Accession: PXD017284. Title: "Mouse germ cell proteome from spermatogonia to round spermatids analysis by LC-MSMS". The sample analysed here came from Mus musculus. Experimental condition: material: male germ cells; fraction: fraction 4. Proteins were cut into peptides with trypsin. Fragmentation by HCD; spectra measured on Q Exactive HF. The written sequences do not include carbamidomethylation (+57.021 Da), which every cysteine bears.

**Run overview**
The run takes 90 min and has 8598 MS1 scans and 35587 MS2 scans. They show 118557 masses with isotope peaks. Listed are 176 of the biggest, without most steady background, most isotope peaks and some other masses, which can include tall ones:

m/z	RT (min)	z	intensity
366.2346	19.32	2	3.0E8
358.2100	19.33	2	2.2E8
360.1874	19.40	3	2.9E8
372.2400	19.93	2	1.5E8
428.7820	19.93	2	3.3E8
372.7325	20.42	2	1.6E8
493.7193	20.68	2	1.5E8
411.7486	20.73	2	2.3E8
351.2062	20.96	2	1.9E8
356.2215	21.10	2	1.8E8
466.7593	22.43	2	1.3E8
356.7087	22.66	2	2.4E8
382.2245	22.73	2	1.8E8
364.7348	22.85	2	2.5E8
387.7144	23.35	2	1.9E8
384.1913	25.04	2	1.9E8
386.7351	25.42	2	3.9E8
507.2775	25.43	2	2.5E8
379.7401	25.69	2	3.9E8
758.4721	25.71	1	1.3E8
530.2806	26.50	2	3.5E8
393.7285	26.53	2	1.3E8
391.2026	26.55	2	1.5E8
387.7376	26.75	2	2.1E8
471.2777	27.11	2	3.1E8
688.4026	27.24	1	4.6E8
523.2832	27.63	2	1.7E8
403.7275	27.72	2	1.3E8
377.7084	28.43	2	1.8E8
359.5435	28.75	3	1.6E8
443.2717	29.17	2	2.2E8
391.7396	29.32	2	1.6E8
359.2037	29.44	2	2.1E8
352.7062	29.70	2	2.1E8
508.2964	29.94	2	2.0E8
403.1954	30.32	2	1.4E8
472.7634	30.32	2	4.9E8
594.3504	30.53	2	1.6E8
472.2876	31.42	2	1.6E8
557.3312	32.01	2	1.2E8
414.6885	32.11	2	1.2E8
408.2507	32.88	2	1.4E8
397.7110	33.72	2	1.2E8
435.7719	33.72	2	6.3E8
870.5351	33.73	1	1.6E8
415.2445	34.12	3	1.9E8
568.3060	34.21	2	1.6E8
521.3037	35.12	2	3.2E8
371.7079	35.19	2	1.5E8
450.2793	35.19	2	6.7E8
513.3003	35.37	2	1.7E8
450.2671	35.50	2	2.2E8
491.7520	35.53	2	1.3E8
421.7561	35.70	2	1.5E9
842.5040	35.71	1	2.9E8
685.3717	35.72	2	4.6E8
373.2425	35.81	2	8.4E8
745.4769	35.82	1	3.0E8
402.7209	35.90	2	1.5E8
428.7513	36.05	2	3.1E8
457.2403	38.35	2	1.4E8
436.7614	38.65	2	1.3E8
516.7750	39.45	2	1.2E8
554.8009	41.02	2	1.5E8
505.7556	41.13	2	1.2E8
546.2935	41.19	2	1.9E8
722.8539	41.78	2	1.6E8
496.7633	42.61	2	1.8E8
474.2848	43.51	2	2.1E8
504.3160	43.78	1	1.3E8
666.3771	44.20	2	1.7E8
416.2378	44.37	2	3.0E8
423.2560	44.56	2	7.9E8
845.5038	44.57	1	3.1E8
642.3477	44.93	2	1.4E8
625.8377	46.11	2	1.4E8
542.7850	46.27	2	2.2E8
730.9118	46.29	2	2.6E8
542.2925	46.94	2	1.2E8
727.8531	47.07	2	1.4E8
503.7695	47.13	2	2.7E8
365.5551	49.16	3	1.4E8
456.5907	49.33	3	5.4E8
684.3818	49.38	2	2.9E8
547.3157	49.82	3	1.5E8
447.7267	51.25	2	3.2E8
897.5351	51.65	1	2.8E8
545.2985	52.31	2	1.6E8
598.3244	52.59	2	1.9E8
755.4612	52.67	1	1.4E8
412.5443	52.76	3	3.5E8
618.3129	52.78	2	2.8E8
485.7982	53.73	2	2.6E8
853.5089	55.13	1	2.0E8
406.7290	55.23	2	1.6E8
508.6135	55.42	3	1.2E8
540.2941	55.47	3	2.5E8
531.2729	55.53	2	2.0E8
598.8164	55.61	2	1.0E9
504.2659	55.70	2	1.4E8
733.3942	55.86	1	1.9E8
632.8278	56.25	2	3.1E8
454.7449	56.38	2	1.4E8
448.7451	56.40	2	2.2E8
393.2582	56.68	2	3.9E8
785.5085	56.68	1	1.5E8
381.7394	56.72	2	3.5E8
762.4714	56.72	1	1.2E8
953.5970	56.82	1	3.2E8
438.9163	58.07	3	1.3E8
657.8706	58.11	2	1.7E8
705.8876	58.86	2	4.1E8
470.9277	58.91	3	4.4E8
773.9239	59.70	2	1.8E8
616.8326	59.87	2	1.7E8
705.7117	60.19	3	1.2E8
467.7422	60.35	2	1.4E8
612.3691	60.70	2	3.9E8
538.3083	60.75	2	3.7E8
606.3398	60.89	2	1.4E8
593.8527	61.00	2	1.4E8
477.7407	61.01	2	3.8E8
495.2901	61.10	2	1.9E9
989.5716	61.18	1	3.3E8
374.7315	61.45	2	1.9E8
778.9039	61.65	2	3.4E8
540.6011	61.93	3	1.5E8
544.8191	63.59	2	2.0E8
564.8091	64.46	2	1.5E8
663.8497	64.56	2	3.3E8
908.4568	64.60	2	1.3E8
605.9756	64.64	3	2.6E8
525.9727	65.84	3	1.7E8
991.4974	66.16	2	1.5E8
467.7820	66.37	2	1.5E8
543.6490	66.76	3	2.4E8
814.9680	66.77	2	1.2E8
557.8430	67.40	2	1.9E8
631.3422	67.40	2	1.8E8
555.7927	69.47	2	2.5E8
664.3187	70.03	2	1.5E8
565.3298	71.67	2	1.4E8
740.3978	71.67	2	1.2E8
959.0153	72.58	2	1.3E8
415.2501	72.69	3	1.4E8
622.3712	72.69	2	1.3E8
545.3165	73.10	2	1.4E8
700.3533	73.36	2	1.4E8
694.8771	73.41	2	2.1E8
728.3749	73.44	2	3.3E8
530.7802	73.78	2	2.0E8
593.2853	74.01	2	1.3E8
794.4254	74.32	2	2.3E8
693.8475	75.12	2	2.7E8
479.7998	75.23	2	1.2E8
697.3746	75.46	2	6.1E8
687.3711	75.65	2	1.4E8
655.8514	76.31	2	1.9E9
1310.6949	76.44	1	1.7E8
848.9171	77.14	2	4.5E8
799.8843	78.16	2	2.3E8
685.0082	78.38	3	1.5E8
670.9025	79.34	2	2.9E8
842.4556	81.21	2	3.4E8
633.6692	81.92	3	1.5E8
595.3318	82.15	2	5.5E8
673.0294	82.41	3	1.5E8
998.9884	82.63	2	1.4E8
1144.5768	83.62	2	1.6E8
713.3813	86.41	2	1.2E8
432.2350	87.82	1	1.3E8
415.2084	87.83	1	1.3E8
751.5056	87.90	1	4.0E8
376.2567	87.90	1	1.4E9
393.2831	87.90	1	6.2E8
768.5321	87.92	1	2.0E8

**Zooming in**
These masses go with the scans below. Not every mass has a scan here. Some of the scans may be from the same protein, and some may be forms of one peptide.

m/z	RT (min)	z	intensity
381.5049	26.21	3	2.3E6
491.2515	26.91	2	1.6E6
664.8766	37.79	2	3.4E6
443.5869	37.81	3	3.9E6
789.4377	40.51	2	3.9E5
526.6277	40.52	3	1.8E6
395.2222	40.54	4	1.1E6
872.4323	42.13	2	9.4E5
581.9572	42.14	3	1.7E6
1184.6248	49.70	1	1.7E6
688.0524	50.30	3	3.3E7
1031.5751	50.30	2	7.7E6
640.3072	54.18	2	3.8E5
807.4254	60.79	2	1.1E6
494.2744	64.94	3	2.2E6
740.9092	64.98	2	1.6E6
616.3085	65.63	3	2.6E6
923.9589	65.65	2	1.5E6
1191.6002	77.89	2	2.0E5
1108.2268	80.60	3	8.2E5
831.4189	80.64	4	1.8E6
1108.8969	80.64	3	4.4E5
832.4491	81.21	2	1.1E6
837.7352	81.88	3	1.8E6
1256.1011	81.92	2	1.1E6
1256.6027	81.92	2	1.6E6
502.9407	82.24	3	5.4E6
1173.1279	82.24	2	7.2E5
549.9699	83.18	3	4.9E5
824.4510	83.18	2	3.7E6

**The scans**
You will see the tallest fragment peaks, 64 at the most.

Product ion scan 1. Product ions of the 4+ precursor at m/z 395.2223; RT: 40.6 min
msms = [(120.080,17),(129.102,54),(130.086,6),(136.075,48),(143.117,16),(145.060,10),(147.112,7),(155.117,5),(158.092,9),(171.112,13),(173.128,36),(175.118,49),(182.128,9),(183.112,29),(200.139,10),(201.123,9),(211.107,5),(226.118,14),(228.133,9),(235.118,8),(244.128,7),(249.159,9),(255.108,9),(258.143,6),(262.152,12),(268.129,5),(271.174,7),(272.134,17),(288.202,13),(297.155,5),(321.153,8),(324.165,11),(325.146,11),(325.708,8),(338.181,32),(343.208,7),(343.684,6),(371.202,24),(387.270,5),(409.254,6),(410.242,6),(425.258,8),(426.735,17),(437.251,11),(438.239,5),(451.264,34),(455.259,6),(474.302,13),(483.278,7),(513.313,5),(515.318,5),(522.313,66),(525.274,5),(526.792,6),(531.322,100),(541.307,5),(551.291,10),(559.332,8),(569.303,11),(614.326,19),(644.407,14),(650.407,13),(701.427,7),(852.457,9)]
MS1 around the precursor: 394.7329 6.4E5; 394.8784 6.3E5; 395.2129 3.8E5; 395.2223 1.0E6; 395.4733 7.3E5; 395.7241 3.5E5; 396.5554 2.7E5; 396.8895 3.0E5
Peak annotations: 175.118 = y1 | 288.202 = y2 | 425.258 = y3 | 522.313 = y4 | 650.407 = y5 | 325.708 = y5^2 | 852.457 = y7 | 426.735 = y7^2 | 483.278 = y8^2 | 526.792 = y9^2 | 228.133 = b2 | 455.259 = b5 | 158.092 = y1-NH3 | 271.174 = y2-NH3 | 211.107 = b2-NH3 | 268.129 = b3-NH3 | 324.165 = b4-H2O | 325.146 = b4-NH3 | 437.251 = b5-H2O | 200.139 = a2
Assignment: QVGGLASLSDKPHLR
Conf.: almost certain, 99%
Further peaks fit a co-eluting peptide: DRVPTYLYR (3+), giving 272.134 = b2 | 338.181 = y2 | 371.202 = b3 | 451.264 = y3 | 569.303 = b5 | 614.326 = y4

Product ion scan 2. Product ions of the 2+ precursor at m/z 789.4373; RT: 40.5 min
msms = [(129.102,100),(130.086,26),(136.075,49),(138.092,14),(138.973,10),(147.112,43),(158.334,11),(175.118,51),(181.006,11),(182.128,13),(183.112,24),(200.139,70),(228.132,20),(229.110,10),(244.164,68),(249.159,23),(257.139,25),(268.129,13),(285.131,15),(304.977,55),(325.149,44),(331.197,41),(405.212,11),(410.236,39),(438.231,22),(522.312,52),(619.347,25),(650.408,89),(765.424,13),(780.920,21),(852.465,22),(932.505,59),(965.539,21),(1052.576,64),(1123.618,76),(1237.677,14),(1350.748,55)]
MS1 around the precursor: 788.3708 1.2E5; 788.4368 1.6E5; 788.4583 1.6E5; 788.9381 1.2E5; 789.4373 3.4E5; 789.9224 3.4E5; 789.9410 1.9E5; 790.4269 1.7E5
Same neutral mass as scan 1, in a different charge state and at about the same time. The peaks in common include that scan's b2, y1, y4, y5 and y7.
Peak annotations: 175.118 = y1 | 522.312 = y4 | 650.408 = y5 | 765.424 = y6 | 852.465 = y7 | 965.539 = y8 | 1052.576 = y9 | 1123.618 = y10 | 1350.748 = y13 | 228.132 = b2 | 268.129 = b3-NH3 | 325.149 = b4-NH3 | 438.231 = b5-NH3 | 200.139 = a2 | 780.920 = p-NH3^2
Assignment: QVGGLASLSDKPHLR
Conf.: almost certain, 99%

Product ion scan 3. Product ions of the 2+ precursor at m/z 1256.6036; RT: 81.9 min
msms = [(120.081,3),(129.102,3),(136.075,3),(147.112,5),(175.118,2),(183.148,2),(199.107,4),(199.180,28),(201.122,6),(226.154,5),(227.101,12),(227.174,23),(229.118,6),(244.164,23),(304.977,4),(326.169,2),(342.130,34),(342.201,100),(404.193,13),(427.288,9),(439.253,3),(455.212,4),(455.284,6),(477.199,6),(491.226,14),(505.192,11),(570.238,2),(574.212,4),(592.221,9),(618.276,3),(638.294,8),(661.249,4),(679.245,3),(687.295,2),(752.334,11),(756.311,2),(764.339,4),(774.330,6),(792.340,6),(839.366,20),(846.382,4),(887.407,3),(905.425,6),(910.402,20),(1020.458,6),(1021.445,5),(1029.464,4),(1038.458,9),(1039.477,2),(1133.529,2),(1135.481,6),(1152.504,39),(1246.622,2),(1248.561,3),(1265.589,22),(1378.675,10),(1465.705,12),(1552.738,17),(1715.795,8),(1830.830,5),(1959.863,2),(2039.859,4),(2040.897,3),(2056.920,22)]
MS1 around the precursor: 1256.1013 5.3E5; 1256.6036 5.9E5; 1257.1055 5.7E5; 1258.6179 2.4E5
Peak annotations: 147.112 = y1 | 244.164 = y2 | 404.193 = y3 | 491.226 = y4 | 638.294 = y5 | 752.334 = y6 | 839.366 = y7 | 910.402 = y8 | 1038.458 = y9 | 1152.504 = y10 | 1265.589 = y11 | 1378.675 = y12 | 1465.705 = y13 | 1552.738 = y14 | 1715.795 = y15 | 1830.830 = y16 | 1959.863 = y17 | 2056.920 = y18 | 227.174 = b2 | 342.201 = b3 | 455.284 = b4 | 1133.529 = b10 | 1246.622 = b11 | 129.102 = y1-H2O | 226.154 = y2-H2O | 1020.458 = y9-H2O | 1021.445 = y9-NH3 | 1135.481 = y10-NH3 | 1248.561 = y11-NH3 | 199.180 = a2 | 427.288 = a4 | 199.107 = PE-CO internal | 201.122 = SL internal | 227.101 = PE internal | 229.118 = ID internal | 326.169 = DLP internal | 342.130 = PED internal | 439.253 = IDLP internal | 455.212 = DLPE internal | 505.192 = PEDY internal | 592.221 = PEDYS internal | 120.081 = imm(F) | 136.075 = imm(Y)
Assignment: LIDLPEDYSSLINQASNFSCPK with an M+1 precursor
Conf.: almost certain, 99%

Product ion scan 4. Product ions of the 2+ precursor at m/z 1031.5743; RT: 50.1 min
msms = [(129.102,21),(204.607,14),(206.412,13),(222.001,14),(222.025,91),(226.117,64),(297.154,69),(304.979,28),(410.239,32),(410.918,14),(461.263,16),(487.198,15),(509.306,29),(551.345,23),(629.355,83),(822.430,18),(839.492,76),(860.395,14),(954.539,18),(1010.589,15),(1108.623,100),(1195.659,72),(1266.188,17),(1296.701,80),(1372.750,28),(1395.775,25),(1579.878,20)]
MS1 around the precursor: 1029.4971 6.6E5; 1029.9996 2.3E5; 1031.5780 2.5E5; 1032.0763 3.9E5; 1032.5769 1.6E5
Peak annotations: 461.263 = y5 | 629.355 = y7 | 839.492 = y9 | 1108.623 = y12 | 1195.659 = y13 | 1296.701 = y14 | 1395.775 = y15 | 1579.878 = y17 | 129.102 = y1-H2O | 226.117 = PQ internal | 297.154 = PQA internal | 410.239 = PQAL internal | 509.306 = PQALV internal
Assignment: EKPQALVTSPATPLPAGSGIK
Conf.: highly likely, 90%

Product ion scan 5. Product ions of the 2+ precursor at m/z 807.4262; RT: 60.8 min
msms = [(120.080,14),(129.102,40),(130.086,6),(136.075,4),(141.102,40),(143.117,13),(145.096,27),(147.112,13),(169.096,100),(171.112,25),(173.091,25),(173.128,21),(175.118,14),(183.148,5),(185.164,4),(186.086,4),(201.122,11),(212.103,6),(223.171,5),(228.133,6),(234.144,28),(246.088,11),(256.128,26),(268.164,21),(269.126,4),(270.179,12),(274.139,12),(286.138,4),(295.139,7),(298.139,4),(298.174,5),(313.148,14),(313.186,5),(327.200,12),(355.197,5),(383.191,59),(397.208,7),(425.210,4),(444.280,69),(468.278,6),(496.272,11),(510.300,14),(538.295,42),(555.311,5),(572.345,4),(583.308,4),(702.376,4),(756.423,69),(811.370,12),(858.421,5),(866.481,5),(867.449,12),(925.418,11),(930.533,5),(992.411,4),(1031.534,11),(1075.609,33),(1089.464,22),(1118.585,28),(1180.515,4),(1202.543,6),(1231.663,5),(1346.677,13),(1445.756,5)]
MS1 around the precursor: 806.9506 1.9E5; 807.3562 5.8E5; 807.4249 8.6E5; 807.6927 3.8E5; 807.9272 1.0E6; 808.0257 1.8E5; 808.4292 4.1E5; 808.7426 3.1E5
Peak annotations: 147.112 = y1 | 234.144 = y2 | 444.280 = y4 | 756.423 = y7 | 1118.585 = y10 | 1231.663 = y11 | 1445.756 = y13 | 169.096 = b2 | 268.164 = b3 | 383.191 = b4 | 496.272 = b5 | 583.308 = b6 | 129.102 = y1-H2O | 130.086 = y1-NH3 | 555.311 = y5-NH3 | 867.449 = y8-NH3 | 141.102 = a2 | 355.197 = a4 | 468.278 = a5 | 143.117 = AV-CO internal | 171.112 = AV internal | 173.128 = LS-CO internal | 201.122 = LS internal | 286.138 = AVD internal | 295.139 = QPS-H2O internal | 298.174 = PLS internal | 313.148 = QPS internal | 120.080 = imm(F)
Assignment: PAVDLSFQPSQPLSK
Conf.: almost certain, 99%

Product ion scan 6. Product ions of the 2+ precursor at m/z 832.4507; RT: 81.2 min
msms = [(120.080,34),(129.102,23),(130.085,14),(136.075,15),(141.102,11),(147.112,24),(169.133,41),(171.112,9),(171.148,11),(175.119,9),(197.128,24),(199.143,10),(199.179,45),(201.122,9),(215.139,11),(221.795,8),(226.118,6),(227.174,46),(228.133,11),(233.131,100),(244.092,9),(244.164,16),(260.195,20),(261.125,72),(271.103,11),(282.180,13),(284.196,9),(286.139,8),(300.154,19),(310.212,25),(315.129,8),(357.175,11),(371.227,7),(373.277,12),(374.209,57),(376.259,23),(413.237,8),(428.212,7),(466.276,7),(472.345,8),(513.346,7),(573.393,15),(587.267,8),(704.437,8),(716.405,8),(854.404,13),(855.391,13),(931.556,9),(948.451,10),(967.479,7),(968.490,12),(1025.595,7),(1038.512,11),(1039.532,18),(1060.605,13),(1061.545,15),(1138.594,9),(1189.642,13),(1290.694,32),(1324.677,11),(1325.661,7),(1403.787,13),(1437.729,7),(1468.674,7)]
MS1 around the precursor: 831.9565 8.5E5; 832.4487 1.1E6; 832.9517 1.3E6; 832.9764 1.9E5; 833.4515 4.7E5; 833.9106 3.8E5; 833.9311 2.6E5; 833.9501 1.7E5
Peak annotations: 147.112 = y1 | 260.195 = y2 | 373.277 = y3 | 472.345 = y4 | 573.393 = y5 | 704.437 = y6 | 931.556 = y8 | 466.276 = y8^2 | 1060.605 = y9 | 1189.642 = y10 | 1290.694 = y11 | 1403.787 = y12 | 261.125 = b2 | 374.209 = b3 | 129.102 = y1-H2O | 130.085 = y1-NH3 | 197.128 = b2-CH4SO | 310.212 = b3-CH4SO | 233.131 = a2 | 357.175 = ENL internal
Assignment: M(ox)LLTEENLMTVIIK
Conf.: almost certain, 99%

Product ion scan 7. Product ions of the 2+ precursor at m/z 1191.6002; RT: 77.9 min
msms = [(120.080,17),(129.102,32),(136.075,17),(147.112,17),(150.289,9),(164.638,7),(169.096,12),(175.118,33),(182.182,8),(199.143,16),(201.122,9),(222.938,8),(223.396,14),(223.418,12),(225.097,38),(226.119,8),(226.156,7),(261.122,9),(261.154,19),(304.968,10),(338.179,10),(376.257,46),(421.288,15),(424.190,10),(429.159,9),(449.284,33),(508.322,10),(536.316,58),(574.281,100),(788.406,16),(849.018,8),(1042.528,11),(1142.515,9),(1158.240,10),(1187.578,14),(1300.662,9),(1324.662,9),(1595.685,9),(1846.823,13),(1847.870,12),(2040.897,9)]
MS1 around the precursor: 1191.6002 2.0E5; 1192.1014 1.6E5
Peak annotations: 147.112 = y1 | 261.154 = y2 | 574.281 = y5 | 788.406 = y7 | 199.143 = b2 | 449.284 = b4 | 536.316 = b5 | 129.102 = y1-H2O | 421.288 = a4 | 508.322 = a5 | 338.179 = IHS internal | 136.075 = imm(Y)
Assignment: VVIHSPYVYEIYMTLPSENK
Conf.: highly likely, 90%

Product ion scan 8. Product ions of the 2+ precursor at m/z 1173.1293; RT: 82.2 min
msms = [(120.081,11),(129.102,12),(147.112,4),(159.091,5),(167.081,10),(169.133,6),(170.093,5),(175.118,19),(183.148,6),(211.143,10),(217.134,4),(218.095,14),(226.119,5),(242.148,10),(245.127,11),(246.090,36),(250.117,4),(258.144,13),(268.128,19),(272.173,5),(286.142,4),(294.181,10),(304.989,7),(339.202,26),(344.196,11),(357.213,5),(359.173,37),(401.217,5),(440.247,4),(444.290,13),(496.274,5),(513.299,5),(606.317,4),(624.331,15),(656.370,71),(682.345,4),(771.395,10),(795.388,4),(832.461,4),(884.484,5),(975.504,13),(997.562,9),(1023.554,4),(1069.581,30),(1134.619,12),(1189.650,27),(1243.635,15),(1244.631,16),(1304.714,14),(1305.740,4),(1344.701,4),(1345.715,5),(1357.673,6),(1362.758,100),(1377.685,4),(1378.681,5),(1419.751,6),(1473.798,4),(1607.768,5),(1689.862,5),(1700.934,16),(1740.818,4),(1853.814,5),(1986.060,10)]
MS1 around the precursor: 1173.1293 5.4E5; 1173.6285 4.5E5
Peak annotations: 175.118 = y1 | 444.290 = y4 | 656.370 = y6 | 771.395 = y7 | 884.484 = y8 | 997.562 = y9 | 1134.619 = y10 | 1304.714 = y12 | 1419.751 = y13 | 1023.554 = y19^2 | 401.217 = b3 | 272.173 = a2 | 159.091 = imm(W)
Assignment: WITLGNQLDGIHLLDPDVVAR
Conf.: almost certain, 99%

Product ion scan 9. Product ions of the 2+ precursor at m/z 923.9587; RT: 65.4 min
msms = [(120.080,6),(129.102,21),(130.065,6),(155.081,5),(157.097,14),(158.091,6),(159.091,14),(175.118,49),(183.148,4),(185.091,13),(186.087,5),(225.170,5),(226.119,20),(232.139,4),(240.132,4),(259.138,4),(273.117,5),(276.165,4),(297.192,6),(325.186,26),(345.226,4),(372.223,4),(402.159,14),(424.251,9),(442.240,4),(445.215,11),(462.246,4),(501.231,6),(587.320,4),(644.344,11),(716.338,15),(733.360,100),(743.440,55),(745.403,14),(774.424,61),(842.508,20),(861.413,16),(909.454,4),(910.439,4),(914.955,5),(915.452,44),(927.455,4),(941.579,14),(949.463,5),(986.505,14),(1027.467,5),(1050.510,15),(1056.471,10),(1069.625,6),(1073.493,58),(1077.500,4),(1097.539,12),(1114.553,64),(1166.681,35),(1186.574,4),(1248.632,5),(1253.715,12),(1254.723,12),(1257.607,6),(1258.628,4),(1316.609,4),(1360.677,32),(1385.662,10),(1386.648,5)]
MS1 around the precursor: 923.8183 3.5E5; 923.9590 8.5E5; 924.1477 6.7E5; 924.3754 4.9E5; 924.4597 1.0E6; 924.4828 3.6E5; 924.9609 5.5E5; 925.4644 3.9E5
Peak annotations: 175.118 = y1 | 276.165 = y2 | 462.246 = y3 | 774.424 = y6 | 986.505 = y8 | 1114.553 = y9 | 1316.609 = y11 | 733.360 = b6 | 861.413 = b7 | 1073.493 = b9 | 1186.574 = b10 | 1257.607 = b11 | 1385.662 = b12 | 158.091 = y1-NH3 | 259.138 = y2-NH3 | 445.215 = y3-NH3 | 1097.539 = y9-NH3 | 716.338 = b6-NH3 | 1056.471 = b9-NH3 | 914.955 = p-H2O^2 | 915.452 = p-NH3^2 | 226.119 = QP internal | 120.080 = imm(F) | 159.091 = imm(W)
Assignment: RLNFSDQPDLAQWTR
Conf.: almost certain, 99%

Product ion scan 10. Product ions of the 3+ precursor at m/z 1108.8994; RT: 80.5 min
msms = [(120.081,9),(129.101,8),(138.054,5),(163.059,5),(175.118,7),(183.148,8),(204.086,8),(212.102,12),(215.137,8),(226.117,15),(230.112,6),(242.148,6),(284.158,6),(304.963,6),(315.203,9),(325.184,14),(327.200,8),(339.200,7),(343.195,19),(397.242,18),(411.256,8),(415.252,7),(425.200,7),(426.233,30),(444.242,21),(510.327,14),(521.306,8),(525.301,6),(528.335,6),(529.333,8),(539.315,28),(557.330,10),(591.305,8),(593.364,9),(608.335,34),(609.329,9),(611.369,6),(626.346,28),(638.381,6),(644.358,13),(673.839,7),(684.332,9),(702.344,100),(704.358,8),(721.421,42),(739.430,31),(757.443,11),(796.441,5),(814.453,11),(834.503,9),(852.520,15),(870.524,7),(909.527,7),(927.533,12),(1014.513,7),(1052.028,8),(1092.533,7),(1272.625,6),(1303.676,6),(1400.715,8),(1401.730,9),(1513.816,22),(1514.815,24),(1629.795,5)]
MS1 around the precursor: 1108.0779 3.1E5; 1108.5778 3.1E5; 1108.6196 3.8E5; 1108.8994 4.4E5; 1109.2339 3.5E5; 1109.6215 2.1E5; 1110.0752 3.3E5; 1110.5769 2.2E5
Peak annotations: 315.203 = y3 | 444.242 = y4 | 1272.625 = y13 | 1014.513 = b9 | 129.101 = y1-H2O | 426.233 = y4-H2O | 626.346 = y6-NH3 | 673.839 = b12-NH3^2 | 1052.028 = b21-H2O^2 | 120.081 = imm(F)
Assignment: RAEQDLTTVTTFASSLASGLASSASEPAKEPAK with an M+3 precursor
Conf.: about even, 60%

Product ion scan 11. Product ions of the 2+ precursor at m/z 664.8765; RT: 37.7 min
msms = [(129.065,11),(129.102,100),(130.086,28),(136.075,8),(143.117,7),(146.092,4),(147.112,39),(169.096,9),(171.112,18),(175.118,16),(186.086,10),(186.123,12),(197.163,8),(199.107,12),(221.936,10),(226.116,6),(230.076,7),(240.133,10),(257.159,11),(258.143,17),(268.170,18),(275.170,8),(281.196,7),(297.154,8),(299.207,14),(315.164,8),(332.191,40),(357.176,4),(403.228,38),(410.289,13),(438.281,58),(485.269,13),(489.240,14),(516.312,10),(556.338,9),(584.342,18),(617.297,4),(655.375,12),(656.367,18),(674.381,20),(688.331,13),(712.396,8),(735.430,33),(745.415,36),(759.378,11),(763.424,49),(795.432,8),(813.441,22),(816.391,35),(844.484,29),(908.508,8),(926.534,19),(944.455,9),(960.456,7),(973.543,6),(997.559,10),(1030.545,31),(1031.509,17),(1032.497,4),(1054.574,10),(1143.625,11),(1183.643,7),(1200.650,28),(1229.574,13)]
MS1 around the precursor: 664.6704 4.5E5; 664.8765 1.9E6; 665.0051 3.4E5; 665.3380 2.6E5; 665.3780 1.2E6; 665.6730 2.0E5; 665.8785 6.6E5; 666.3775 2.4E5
Peak annotations: 147.112 = y1 | 275.170 = y2 | 332.191 = y3 | 403.228 = y4 | 516.312 = y5 | 674.381 = y7 | 745.415 = y8 | 844.484 = y9 | 1030.545 = y11 | 1143.625 = y12 | 1200.650 = y13 | 186.123 = b2 | 299.207 = b3 | 485.269 = b5 | 584.342 = b6 | 655.375 = b7 | 712.396 = b8 | 813.441 = b9 | 926.534 = b10 | 997.559 = b11 | 1054.574 = b12 | 129.102 = y1-H2O | 130.086 = y1-NH3 | 257.159 = y2-H2O | 258.143 = y2-NH3 | 315.164 = y3-NH3 | 169.096 = b2-NH3 | 281.196 = b3-H2O | 795.432 = b9-H2O | 908.508 = b10-H2O | 656.367 = p-NH3^2 | 129.065 = AG internal | 143.117 = GL-CO internal | 171.112 = GL internal | 186.086 = GQ internal | 357.176 = GLGE internal
Assignment: KGLGEVAGTIAGQK
Conf.: almost certain, 99%

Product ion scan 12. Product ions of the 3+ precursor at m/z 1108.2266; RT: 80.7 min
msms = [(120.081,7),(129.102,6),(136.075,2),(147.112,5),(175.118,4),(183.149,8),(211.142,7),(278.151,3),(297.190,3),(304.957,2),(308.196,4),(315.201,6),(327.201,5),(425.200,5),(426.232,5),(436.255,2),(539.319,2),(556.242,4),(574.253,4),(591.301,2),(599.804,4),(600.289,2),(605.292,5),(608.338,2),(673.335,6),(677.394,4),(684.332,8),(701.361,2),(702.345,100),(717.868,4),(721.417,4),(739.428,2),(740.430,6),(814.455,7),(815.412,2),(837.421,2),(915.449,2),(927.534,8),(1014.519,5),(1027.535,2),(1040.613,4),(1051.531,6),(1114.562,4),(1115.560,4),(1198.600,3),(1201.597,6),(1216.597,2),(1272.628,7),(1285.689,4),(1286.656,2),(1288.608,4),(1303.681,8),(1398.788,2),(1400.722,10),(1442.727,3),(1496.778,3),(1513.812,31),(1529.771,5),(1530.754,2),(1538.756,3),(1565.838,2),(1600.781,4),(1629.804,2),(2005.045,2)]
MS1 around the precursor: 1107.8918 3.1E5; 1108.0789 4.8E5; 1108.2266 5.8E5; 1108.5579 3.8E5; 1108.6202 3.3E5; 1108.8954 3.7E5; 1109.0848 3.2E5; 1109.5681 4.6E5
Peak annotations: 147.112 = y1 | 315.201 = y3 | 740.430 = y7 | 1027.535 = y10 | 1114.562 = y11 | 1201.597 = y12 | 1272.628 = y13 | 1442.727 = y15 | 1529.771 = y16 | 1600.781 = y17 | 915.449 = b8 | 1014.519 = b9 | 1115.560 = b10 | 1216.597 = b11 | 717.868 = b13^2 | 129.102 = y1-H2O | 297.190 = y3-H2O | 426.232 = y4-H2O | 1538.756 = y31-H2O^2 | 1198.600 = b11-H2O | 599.804 = b11-H2O^2 | 600.289 = b11-NH3^2 | 673.335 = b12-H2O^2 | 120.081 = imm(F)
Assignment: RAEQDLTTVTTFASSLASGLASSASEPAKEPAK with an M+1 precursor
Conf.: highly likely, 90%

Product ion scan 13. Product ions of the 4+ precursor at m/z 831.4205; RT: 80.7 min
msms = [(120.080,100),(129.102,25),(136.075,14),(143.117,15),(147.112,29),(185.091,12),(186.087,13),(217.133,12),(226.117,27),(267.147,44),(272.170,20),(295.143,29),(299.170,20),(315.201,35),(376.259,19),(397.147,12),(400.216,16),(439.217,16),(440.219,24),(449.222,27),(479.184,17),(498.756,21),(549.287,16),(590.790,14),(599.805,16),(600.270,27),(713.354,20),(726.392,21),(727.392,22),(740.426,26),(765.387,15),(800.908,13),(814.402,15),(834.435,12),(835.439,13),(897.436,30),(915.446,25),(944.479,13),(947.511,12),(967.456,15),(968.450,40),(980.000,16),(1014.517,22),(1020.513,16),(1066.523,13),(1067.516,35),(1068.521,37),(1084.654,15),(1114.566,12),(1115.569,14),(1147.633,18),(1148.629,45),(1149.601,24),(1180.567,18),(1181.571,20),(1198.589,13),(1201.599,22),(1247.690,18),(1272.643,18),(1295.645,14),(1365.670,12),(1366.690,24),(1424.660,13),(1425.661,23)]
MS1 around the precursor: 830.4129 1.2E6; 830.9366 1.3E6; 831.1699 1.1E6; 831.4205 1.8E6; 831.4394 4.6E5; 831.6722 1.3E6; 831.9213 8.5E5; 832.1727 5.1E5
Peak annotations: 147.112 = y1 | 315.201 = y3 | 740.426 = y7 | 1114.566 = y11 | 1201.599 = y12 | 1272.643 = y13 | 765.387 = y16^2 | 800.908 = y17^2 | 944.479 = y20^2 | 980.000 = y21^2 | 600.270 = b5 | 713.354 = b6 | 814.402 = b7 | 915.446 = b8 | 1014.517 = b9 | 1115.569 = b10 | 129.102 = y1-H2O | 897.436 = b8-H2O | 449.222 = b8-H2O^2 | 498.756 = b9-H2O^2 | 1198.589 = b11-H2O | 599.805 = b11-H2O^2 | 120.080 = imm(F)
Assignment: RAEQDLTTVTTFASSLASGLASSASEPAKEPAK with an M+1 precursor
Conf.: almost certain, 99%

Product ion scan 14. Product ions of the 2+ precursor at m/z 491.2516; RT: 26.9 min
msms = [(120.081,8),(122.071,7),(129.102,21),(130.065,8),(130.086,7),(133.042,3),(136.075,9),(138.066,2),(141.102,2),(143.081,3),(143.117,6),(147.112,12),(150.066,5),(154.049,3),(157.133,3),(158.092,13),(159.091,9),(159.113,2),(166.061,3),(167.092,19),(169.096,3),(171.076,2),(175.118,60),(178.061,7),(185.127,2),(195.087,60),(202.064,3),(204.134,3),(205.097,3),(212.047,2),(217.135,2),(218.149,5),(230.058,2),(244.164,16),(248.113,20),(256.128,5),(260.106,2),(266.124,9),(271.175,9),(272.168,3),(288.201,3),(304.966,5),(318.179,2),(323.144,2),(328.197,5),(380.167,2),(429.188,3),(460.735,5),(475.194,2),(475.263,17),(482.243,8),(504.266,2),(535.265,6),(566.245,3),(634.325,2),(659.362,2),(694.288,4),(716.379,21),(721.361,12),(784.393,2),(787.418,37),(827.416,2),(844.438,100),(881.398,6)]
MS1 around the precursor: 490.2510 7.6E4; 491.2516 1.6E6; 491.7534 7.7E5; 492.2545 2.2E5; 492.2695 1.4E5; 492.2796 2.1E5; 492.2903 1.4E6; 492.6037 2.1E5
Peak annotations: 175.118 = y1 | 288.201 = y2 | 659.362 = y5 | 716.379 = y6 | 787.418 = y7 | 844.438 = y8 | 195.087 = b2 | 266.124 = b3 | 323.144 = b4 | 380.167 = b5 | 566.245 = b6 | 158.092 = y1-NH3 | 271.175 = y2-NH3 | 827.416 = y8-NH3 | 248.113 = b3-H2O | 167.092 = a2 | 482.243 = p-H2O^2 | 429.188 = GGWQ internal | 159.091 = imm(W)
Assignment: HGAGGWQIR
Conf.: almost certain, 99%

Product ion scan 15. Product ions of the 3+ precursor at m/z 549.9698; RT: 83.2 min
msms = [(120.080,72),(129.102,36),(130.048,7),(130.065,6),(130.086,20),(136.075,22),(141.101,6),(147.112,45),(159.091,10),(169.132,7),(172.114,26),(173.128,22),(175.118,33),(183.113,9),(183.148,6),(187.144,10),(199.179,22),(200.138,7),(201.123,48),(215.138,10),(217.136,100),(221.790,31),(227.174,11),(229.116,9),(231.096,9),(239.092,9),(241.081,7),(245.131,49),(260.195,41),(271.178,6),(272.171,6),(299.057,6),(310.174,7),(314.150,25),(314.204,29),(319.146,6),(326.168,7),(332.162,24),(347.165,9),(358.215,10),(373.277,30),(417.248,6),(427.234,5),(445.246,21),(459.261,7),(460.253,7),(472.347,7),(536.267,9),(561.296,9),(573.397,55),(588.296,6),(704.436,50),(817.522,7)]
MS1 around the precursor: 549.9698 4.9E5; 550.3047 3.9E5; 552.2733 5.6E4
Compared with scan 6, the neutral mass is about 16.00 Da lighter. The peaks in common include scan 6's y1, y2, y3, y4, y5 and y6. Shifted by that mass: scan 6's b2 to 245.131, b3 to 358.215.
Peak annotations: 147.112 = y1 | 260.195 = y2 | 373.277 = y3 | 187.144 = y3^2 | 472.347 = y4 | 573.397 = y5 | 704.436 = y6 | 817.522 = y7 | 245.131 = b2 | 358.215 = b3 | 459.261 = b4 | 588.296 = b5 | 129.102 = y1-H2O | 130.086 = y1-NH3 | 217.136 = a2 | 173.128 = TV-CO internal | 183.113 = TV-H2O internal | 199.179 = LL-CO internal | 201.123 = TV internal | 215.138 = LT internal | 227.174 = LL internal | 231.096 = TE internal | 314.150 = MTV-H2O internal | 314.204 = TVI internal | 332.162 = MTV internal | 445.246 = LMTV internal
Assignment: MLLTEENLMTVIIK
Conf.: almost certain, 99%

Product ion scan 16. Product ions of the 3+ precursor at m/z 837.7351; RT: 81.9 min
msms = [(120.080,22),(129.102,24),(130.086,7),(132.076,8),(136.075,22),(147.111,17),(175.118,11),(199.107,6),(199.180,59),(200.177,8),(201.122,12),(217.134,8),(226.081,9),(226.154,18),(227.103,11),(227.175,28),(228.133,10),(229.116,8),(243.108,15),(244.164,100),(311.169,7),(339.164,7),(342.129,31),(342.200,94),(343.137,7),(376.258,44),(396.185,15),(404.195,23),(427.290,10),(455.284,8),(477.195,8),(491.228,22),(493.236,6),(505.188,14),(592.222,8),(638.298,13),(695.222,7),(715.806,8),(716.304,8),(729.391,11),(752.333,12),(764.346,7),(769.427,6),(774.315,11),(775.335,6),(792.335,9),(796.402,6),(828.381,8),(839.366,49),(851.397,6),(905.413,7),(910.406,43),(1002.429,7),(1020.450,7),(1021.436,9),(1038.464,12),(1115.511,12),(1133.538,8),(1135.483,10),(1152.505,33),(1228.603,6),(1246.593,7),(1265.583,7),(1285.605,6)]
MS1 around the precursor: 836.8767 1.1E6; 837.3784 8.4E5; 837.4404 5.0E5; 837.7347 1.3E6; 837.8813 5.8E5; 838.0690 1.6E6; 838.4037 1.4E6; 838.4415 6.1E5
Peak annotations: 147.111 = y1 | 244.164 = y2 | 404.195 = y3 | 491.228 = y4 | 638.298 = y5 | 752.333 = y6 | 839.366 = y7 | 910.406 = y8 | 1038.464 = y9 | 1152.505 = y10 | 1265.583 = y11 | 227.175 = b2 | 342.200 = b3 | 455.284 = b4 | 796.402 = b7 | 1133.538 = b10 | 129.102 = y1-H2O | 130.086 = y1-NH3 | 226.154 = y2-H2O | 1020.450 = y9-H2O | 1021.436 = y9-NH3 | 1135.483 = y10-NH3 | 1115.511 = b10-H2O | 1228.603 = b11-H2O | 199.180 = a2 | 427.290 = a4 | 199.107 = PE-CO internal | 201.122 = SL internal | 227.103 = PE internal | 228.133 = IN internal | 229.116 = ID internal | 243.108 = NQ internal | 342.129 = PED internal | 505.188 = PEDY internal | 592.222 = PEDYS internal | 120.080 = imm(F) | 136.075 = imm(Y)
Assignment: LIDLPEDYSSLINQASNFSCPK
Conf.: almost certain, 99%

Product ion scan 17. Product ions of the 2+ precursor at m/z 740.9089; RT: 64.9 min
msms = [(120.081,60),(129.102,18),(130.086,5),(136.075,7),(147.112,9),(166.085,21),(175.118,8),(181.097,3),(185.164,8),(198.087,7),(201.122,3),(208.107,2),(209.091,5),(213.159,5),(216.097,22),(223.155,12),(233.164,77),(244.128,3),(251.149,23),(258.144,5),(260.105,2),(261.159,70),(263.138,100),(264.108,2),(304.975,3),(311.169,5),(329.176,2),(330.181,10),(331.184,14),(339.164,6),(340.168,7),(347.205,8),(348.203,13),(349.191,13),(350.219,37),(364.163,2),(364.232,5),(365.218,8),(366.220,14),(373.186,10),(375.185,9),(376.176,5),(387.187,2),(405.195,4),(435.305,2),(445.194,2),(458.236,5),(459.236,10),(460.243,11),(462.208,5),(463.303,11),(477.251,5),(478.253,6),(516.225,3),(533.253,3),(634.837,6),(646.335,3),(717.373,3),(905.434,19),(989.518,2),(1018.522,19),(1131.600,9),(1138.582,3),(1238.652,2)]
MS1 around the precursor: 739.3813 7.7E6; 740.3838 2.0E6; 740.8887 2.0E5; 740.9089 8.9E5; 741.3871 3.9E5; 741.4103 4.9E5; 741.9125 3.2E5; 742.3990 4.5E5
Peak annotations: 147.112 = y1 | 405.195 = y3 | 533.253 = y4 | 646.335 = y5 | 717.373 = y6 | 905.434 = y8 | 1018.522 = y9 | 1131.600 = y10 | 634.837 = y11^2 | 213.159 = b2 | 350.219 = b3 | 463.303 = b4 | 129.102 = y1-H2O | 130.086 = y1-NH3 | 258.144 = y2-H2O | 387.187 = y3-H2O | 516.225 = y4-NH3 | 185.164 = a2 | 435.305 = a4
Assignment: VLHLIGMALQEEK
Conf.: almost certain, 99%

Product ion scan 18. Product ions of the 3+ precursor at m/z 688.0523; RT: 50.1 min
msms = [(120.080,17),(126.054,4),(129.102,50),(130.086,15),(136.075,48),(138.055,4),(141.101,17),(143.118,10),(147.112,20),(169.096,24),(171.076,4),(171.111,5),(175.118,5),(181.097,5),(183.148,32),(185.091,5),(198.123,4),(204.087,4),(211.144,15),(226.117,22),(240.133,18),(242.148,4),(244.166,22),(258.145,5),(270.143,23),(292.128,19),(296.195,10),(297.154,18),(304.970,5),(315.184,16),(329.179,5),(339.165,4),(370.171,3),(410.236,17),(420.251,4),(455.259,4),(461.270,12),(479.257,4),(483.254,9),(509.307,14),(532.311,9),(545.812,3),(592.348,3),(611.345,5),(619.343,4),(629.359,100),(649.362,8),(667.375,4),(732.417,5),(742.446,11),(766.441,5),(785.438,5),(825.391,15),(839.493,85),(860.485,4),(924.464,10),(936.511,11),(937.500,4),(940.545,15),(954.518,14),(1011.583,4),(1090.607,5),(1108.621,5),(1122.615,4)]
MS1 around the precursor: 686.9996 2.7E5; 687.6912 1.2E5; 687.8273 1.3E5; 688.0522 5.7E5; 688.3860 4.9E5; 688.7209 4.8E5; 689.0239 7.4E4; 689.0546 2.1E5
Same neutral mass as scan 4, at another charge and at about the same time. Shared peaks include scan 4's y5, y7, y9 and y12.
Peak annotations: 147.112 = y1 | 461.270 = y5 | 532.311 = y6 | 629.359 = y7 | 315.184 = y7^2 | 742.446 = y8 | 839.493 = y9 | 420.251 = y9^2 | 940.545 = y10 | 1011.583 = y11 | 1108.621 = y12 | 258.145 = b2 | 483.254 = b4 | 667.375 = b6 | 766.441 = b7 | 954.518 = b9 | 1122.615 = b11 | 129.102 = y1-H2O | 130.086 = y1-NH3 | 611.345 = y7-H2O | 1090.607 = y12-H2O | 545.812 = y12-H2O^2 | 240.133 = b2-H2O | 169.096 = b3-H2O^2 | 649.362 = b6-H2O | 936.511 = b9-H2O | 937.500 = b9-NH3 | 455.259 = a4 | 143.118 = GI-CO internal | 171.111 = GI internal | 183.148 = PL-CO internal | 185.091 = SP internal | 198.123 = PQ-CO internal | 211.144 = PL internal | 226.117 = PQ internal | 270.143 = PAT internal | 297.154 = PQA internal | 370.171 = PAGSG internal | 410.236 = PQAL internal | 509.307 = PQALV internal
Assignment: EKPQALVTSPATPLPAGSGIK
Conf.: almost certain, 99%

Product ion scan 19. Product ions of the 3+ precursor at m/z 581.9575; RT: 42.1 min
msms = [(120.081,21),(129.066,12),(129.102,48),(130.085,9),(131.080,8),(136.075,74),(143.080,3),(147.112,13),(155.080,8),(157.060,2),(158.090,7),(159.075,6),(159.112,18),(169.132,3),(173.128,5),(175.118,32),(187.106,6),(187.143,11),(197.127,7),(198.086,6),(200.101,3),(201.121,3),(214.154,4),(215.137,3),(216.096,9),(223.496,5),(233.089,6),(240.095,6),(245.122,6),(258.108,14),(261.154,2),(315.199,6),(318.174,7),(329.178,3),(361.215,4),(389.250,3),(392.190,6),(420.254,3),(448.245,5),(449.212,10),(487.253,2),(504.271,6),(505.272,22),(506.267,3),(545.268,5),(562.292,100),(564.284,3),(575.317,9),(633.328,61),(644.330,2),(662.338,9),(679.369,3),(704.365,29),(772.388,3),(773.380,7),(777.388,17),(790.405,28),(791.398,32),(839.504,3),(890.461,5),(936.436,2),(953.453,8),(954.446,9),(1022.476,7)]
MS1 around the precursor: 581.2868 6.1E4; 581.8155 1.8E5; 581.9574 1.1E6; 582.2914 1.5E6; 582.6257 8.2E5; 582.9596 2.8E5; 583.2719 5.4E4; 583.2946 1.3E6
Peak annotations: 175.118 = y1 | 361.215 = y3 | 448.245 = y4 | 505.272 = y5 | 562.292 = y6 | 633.328 = y7 | 704.365 = y8 | 791.398 = y9 | 954.446 = y10 | 389.250 = b3 | 504.271 = b4 | 575.317 = b5 | 662.338 = b6 | 790.405 = b7 | 953.453 = b8 | 158.090 = y1-NH3 | 545.268 = y6-NH3 | 487.253 = b4-NH3 | 644.330 = b6-H2O | 772.388 = b7-H2O | 773.380 = b7-NH3 | 936.436 = b8-NH3 | 1022.476 = b9-H2O | 129.066 = AG internal | 131.080 = AS-CO internal | 143.080 = AA internal | 159.075 = AS internal | 159.112 = SV-CO internal | 187.106 = SV internal | 198.086 = SQ-H2O internal | 200.101 = AAG internal | 216.096 = SQ internal | 120.081 = imm(F) | 136.075 = imm(Y)
Assignment: KFLDASQYSAAGGSSVR
Conf.: almost certain, 99%

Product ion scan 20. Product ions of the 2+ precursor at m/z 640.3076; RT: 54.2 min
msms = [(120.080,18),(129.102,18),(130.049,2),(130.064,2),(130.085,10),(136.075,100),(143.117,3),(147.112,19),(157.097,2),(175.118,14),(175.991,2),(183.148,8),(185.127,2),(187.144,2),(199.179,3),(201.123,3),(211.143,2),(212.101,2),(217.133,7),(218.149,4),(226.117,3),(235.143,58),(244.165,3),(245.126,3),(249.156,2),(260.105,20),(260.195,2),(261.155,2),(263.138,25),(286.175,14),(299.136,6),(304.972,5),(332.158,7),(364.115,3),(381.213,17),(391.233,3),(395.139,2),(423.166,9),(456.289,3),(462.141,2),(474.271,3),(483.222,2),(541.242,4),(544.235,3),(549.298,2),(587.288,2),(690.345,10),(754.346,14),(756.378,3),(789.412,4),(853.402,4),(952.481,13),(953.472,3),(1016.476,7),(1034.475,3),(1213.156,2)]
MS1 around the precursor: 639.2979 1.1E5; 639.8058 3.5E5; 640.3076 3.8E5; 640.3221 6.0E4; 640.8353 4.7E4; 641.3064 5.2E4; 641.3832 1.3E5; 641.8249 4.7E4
Peak annotations: 147.112 = y1 | 260.195 = y2 | 391.233 = y3 | 754.346 = y6 | 853.402 = y7 | 1016.476 = y8 | 263.138 = b2 | 129.102 = y1-H2O | 130.085 = y1-NH3 | 474.271 = y4-CH4SO | 690.345 = y6-CH4SO | 789.412 = y7-CH4SO | 952.481 = y8-CH4SO | 245.126 = b2-H2O | 235.143 = a2 | 364.115 = SEM(ox) internal | 136.075 = imm(Y)
Assignment: VYYVSEM(ox)MLK with an M+1 precursor
Conf.: highly likely, 95%

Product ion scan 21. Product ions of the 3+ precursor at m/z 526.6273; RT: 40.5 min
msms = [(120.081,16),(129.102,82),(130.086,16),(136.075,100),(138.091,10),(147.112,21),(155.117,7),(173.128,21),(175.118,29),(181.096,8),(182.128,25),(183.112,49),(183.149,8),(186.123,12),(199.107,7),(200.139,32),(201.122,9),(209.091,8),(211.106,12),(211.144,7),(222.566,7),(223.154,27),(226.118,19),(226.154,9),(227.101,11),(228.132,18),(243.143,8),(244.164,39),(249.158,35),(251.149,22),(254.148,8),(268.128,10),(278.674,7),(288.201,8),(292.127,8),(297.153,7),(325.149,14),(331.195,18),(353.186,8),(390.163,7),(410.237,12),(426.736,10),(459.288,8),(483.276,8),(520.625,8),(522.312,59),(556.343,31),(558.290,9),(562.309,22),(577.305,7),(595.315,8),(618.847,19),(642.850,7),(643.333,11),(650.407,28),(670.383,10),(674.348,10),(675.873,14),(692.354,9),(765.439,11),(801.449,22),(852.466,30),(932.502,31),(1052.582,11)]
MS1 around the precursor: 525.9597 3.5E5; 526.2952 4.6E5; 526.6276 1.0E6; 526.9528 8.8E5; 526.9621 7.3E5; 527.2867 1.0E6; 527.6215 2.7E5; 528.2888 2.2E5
The same neutral mass as scan 2, in a different charge state and at about the same time. Recurring here: scan 2's b2, y1, y4, y5, y6, y7 and y9.
Peak annotations: 175.118 = y1 | 288.201 = y2 | 522.312 = y4 | 650.407 = y5 | 765.439 = y6 | 852.466 = y7 | 426.736 = y7^2 | 483.276 = y8^2 | 1052.582 = y9 | 562.309 = y10^2 | 618.847 = y11^2 | 675.873 = y13^2 | 228.132 = b2 | 577.305 = b12^2 | 211.106 = b2-NH3 | 268.128 = b3-NH3 | 325.149 = b4-NH3 | 595.315 = b7-H2O | 200.139 = a2 | 520.625 = p-H2O^3
Assignment: QVGGLASLSDKPHLR
Conf.: almost certain, 99%

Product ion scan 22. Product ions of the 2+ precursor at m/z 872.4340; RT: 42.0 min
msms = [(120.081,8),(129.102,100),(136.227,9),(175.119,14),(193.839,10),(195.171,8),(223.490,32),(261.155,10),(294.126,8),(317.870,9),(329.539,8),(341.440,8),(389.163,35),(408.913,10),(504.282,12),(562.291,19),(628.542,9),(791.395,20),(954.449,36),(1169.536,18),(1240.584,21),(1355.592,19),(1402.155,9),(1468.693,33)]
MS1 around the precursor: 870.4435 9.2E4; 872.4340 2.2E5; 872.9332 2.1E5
The same neutral mass as scan 19, in a different charge state and at about the same time. Shared peaks include that scan's b4, y1, y6, y9 and y10.
Peak annotations: 175.119 = y1 | 562.291 = y6 | 791.395 = y9 | 954.449 = y10 | 1169.536 = y12 | 1240.584 = y13 | 1355.592 = y14 | 1468.693 = y15 | 504.282 = b4 | 120.081 = imm(F)
Assignment: KFLDASQYSAAGGSSVR
Conf.: almost certain, 99%

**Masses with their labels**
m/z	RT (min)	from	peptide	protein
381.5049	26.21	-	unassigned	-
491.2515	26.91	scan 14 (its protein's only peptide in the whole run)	HGAGGWQIR	Lamc3 (rests on one peptide)
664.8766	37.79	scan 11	KGLGEVAGTIAGQK	Mettl3
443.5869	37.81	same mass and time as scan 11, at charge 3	KGLGEVAGTIAGQK	Mettl3
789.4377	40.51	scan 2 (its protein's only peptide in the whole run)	QVGGLASLSDKPHLR	Cep43 (rests on one peptide)
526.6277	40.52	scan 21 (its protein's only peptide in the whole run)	QVGGLASLSDKPHLR	Cep43 (rests on one peptide)
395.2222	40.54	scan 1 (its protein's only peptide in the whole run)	QVGGLASLSDKPHLR	Cep43 (rests on one peptide)
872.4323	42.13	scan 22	KFLDASQYSAAGGSSVR	Exoc4
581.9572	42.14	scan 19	KFLDASQYSAAGGSSVR	Exoc4
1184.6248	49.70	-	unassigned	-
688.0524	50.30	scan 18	EKPQALVTSPATPLPAGSGIK	Cfdp1
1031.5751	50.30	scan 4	EKPQALVTSPATPLPAGSGIK	Cfdp1
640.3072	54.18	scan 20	VYYVSEM(ox)MLK with an M+1 precursor	Nip7
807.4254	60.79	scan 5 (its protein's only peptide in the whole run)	PAVDLSFQPSQPLSK	Tsc2 (rests on one peptide)
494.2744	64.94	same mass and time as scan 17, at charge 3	VLHLIGMALQEEK	Ubr2
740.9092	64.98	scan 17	VLHLIGMALQEEK	Ubr2
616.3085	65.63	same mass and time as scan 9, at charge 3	RLNFSDQPDLAQWTR	Ubr2
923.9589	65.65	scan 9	RLNFSDQPDLAQWTR	Ubr2
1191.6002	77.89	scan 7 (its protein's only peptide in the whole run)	VVIHSPYVYEIYMTLPSENK	Nudt19 (rests on one peptide)
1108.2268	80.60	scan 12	RAEQDLTTVTTFASSLASGLASSASEPAKEPAK with an M+1 precursor	Mettl3
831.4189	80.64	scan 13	RAEQDLTTVTTFASSLASGLASSASEPAKEPAK with an M+1 precursor	Mettl3
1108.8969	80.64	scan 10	RAEQDLTTVTTFASSLASGLASSASEPAKEPAK with an M+3 precursor (uncertain)	Mettl3, if the peptide is right
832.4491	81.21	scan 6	M(ox)LLTEENLMTVIIK	Ubr2
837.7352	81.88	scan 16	LIDLPEDYSSLINQASNFSCPK	Ubr2
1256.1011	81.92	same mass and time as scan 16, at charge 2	LIDLPEDYSSLINQASNFSCPK	Ubr2
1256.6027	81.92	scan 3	LIDLPEDYSSLINQASNFSCPK with an M+1 precursor	Ubr2
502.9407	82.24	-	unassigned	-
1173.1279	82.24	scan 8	WITLGNQLDGIHLLDPDVVAR	Mettl3
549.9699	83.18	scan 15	MLLTEENLMTVIIK	Ubr2
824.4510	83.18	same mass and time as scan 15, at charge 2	MLLTEENLMTVIIK	Ubr2

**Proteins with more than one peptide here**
- Scans 3, 6, 9, 15, 16 and 17: 4 peptides of E3 ubiquitin-protein ligase UBR2 (Ubr2, Q6WKZ8). These scans cover residues 430-443, 924-936, 1234-1248 and 1600-1621 of its 1755 residues.
- Scans 8, 11, 12 and 13: 3 peptides of N(6)-adenosine-methyltransferase catalytic subunit METTL3 (Mettl3, Q8C3P7). These scans cover residues 164-177, 179-211 and 544-564 of its 580 residues. Scan 10 may belong here too.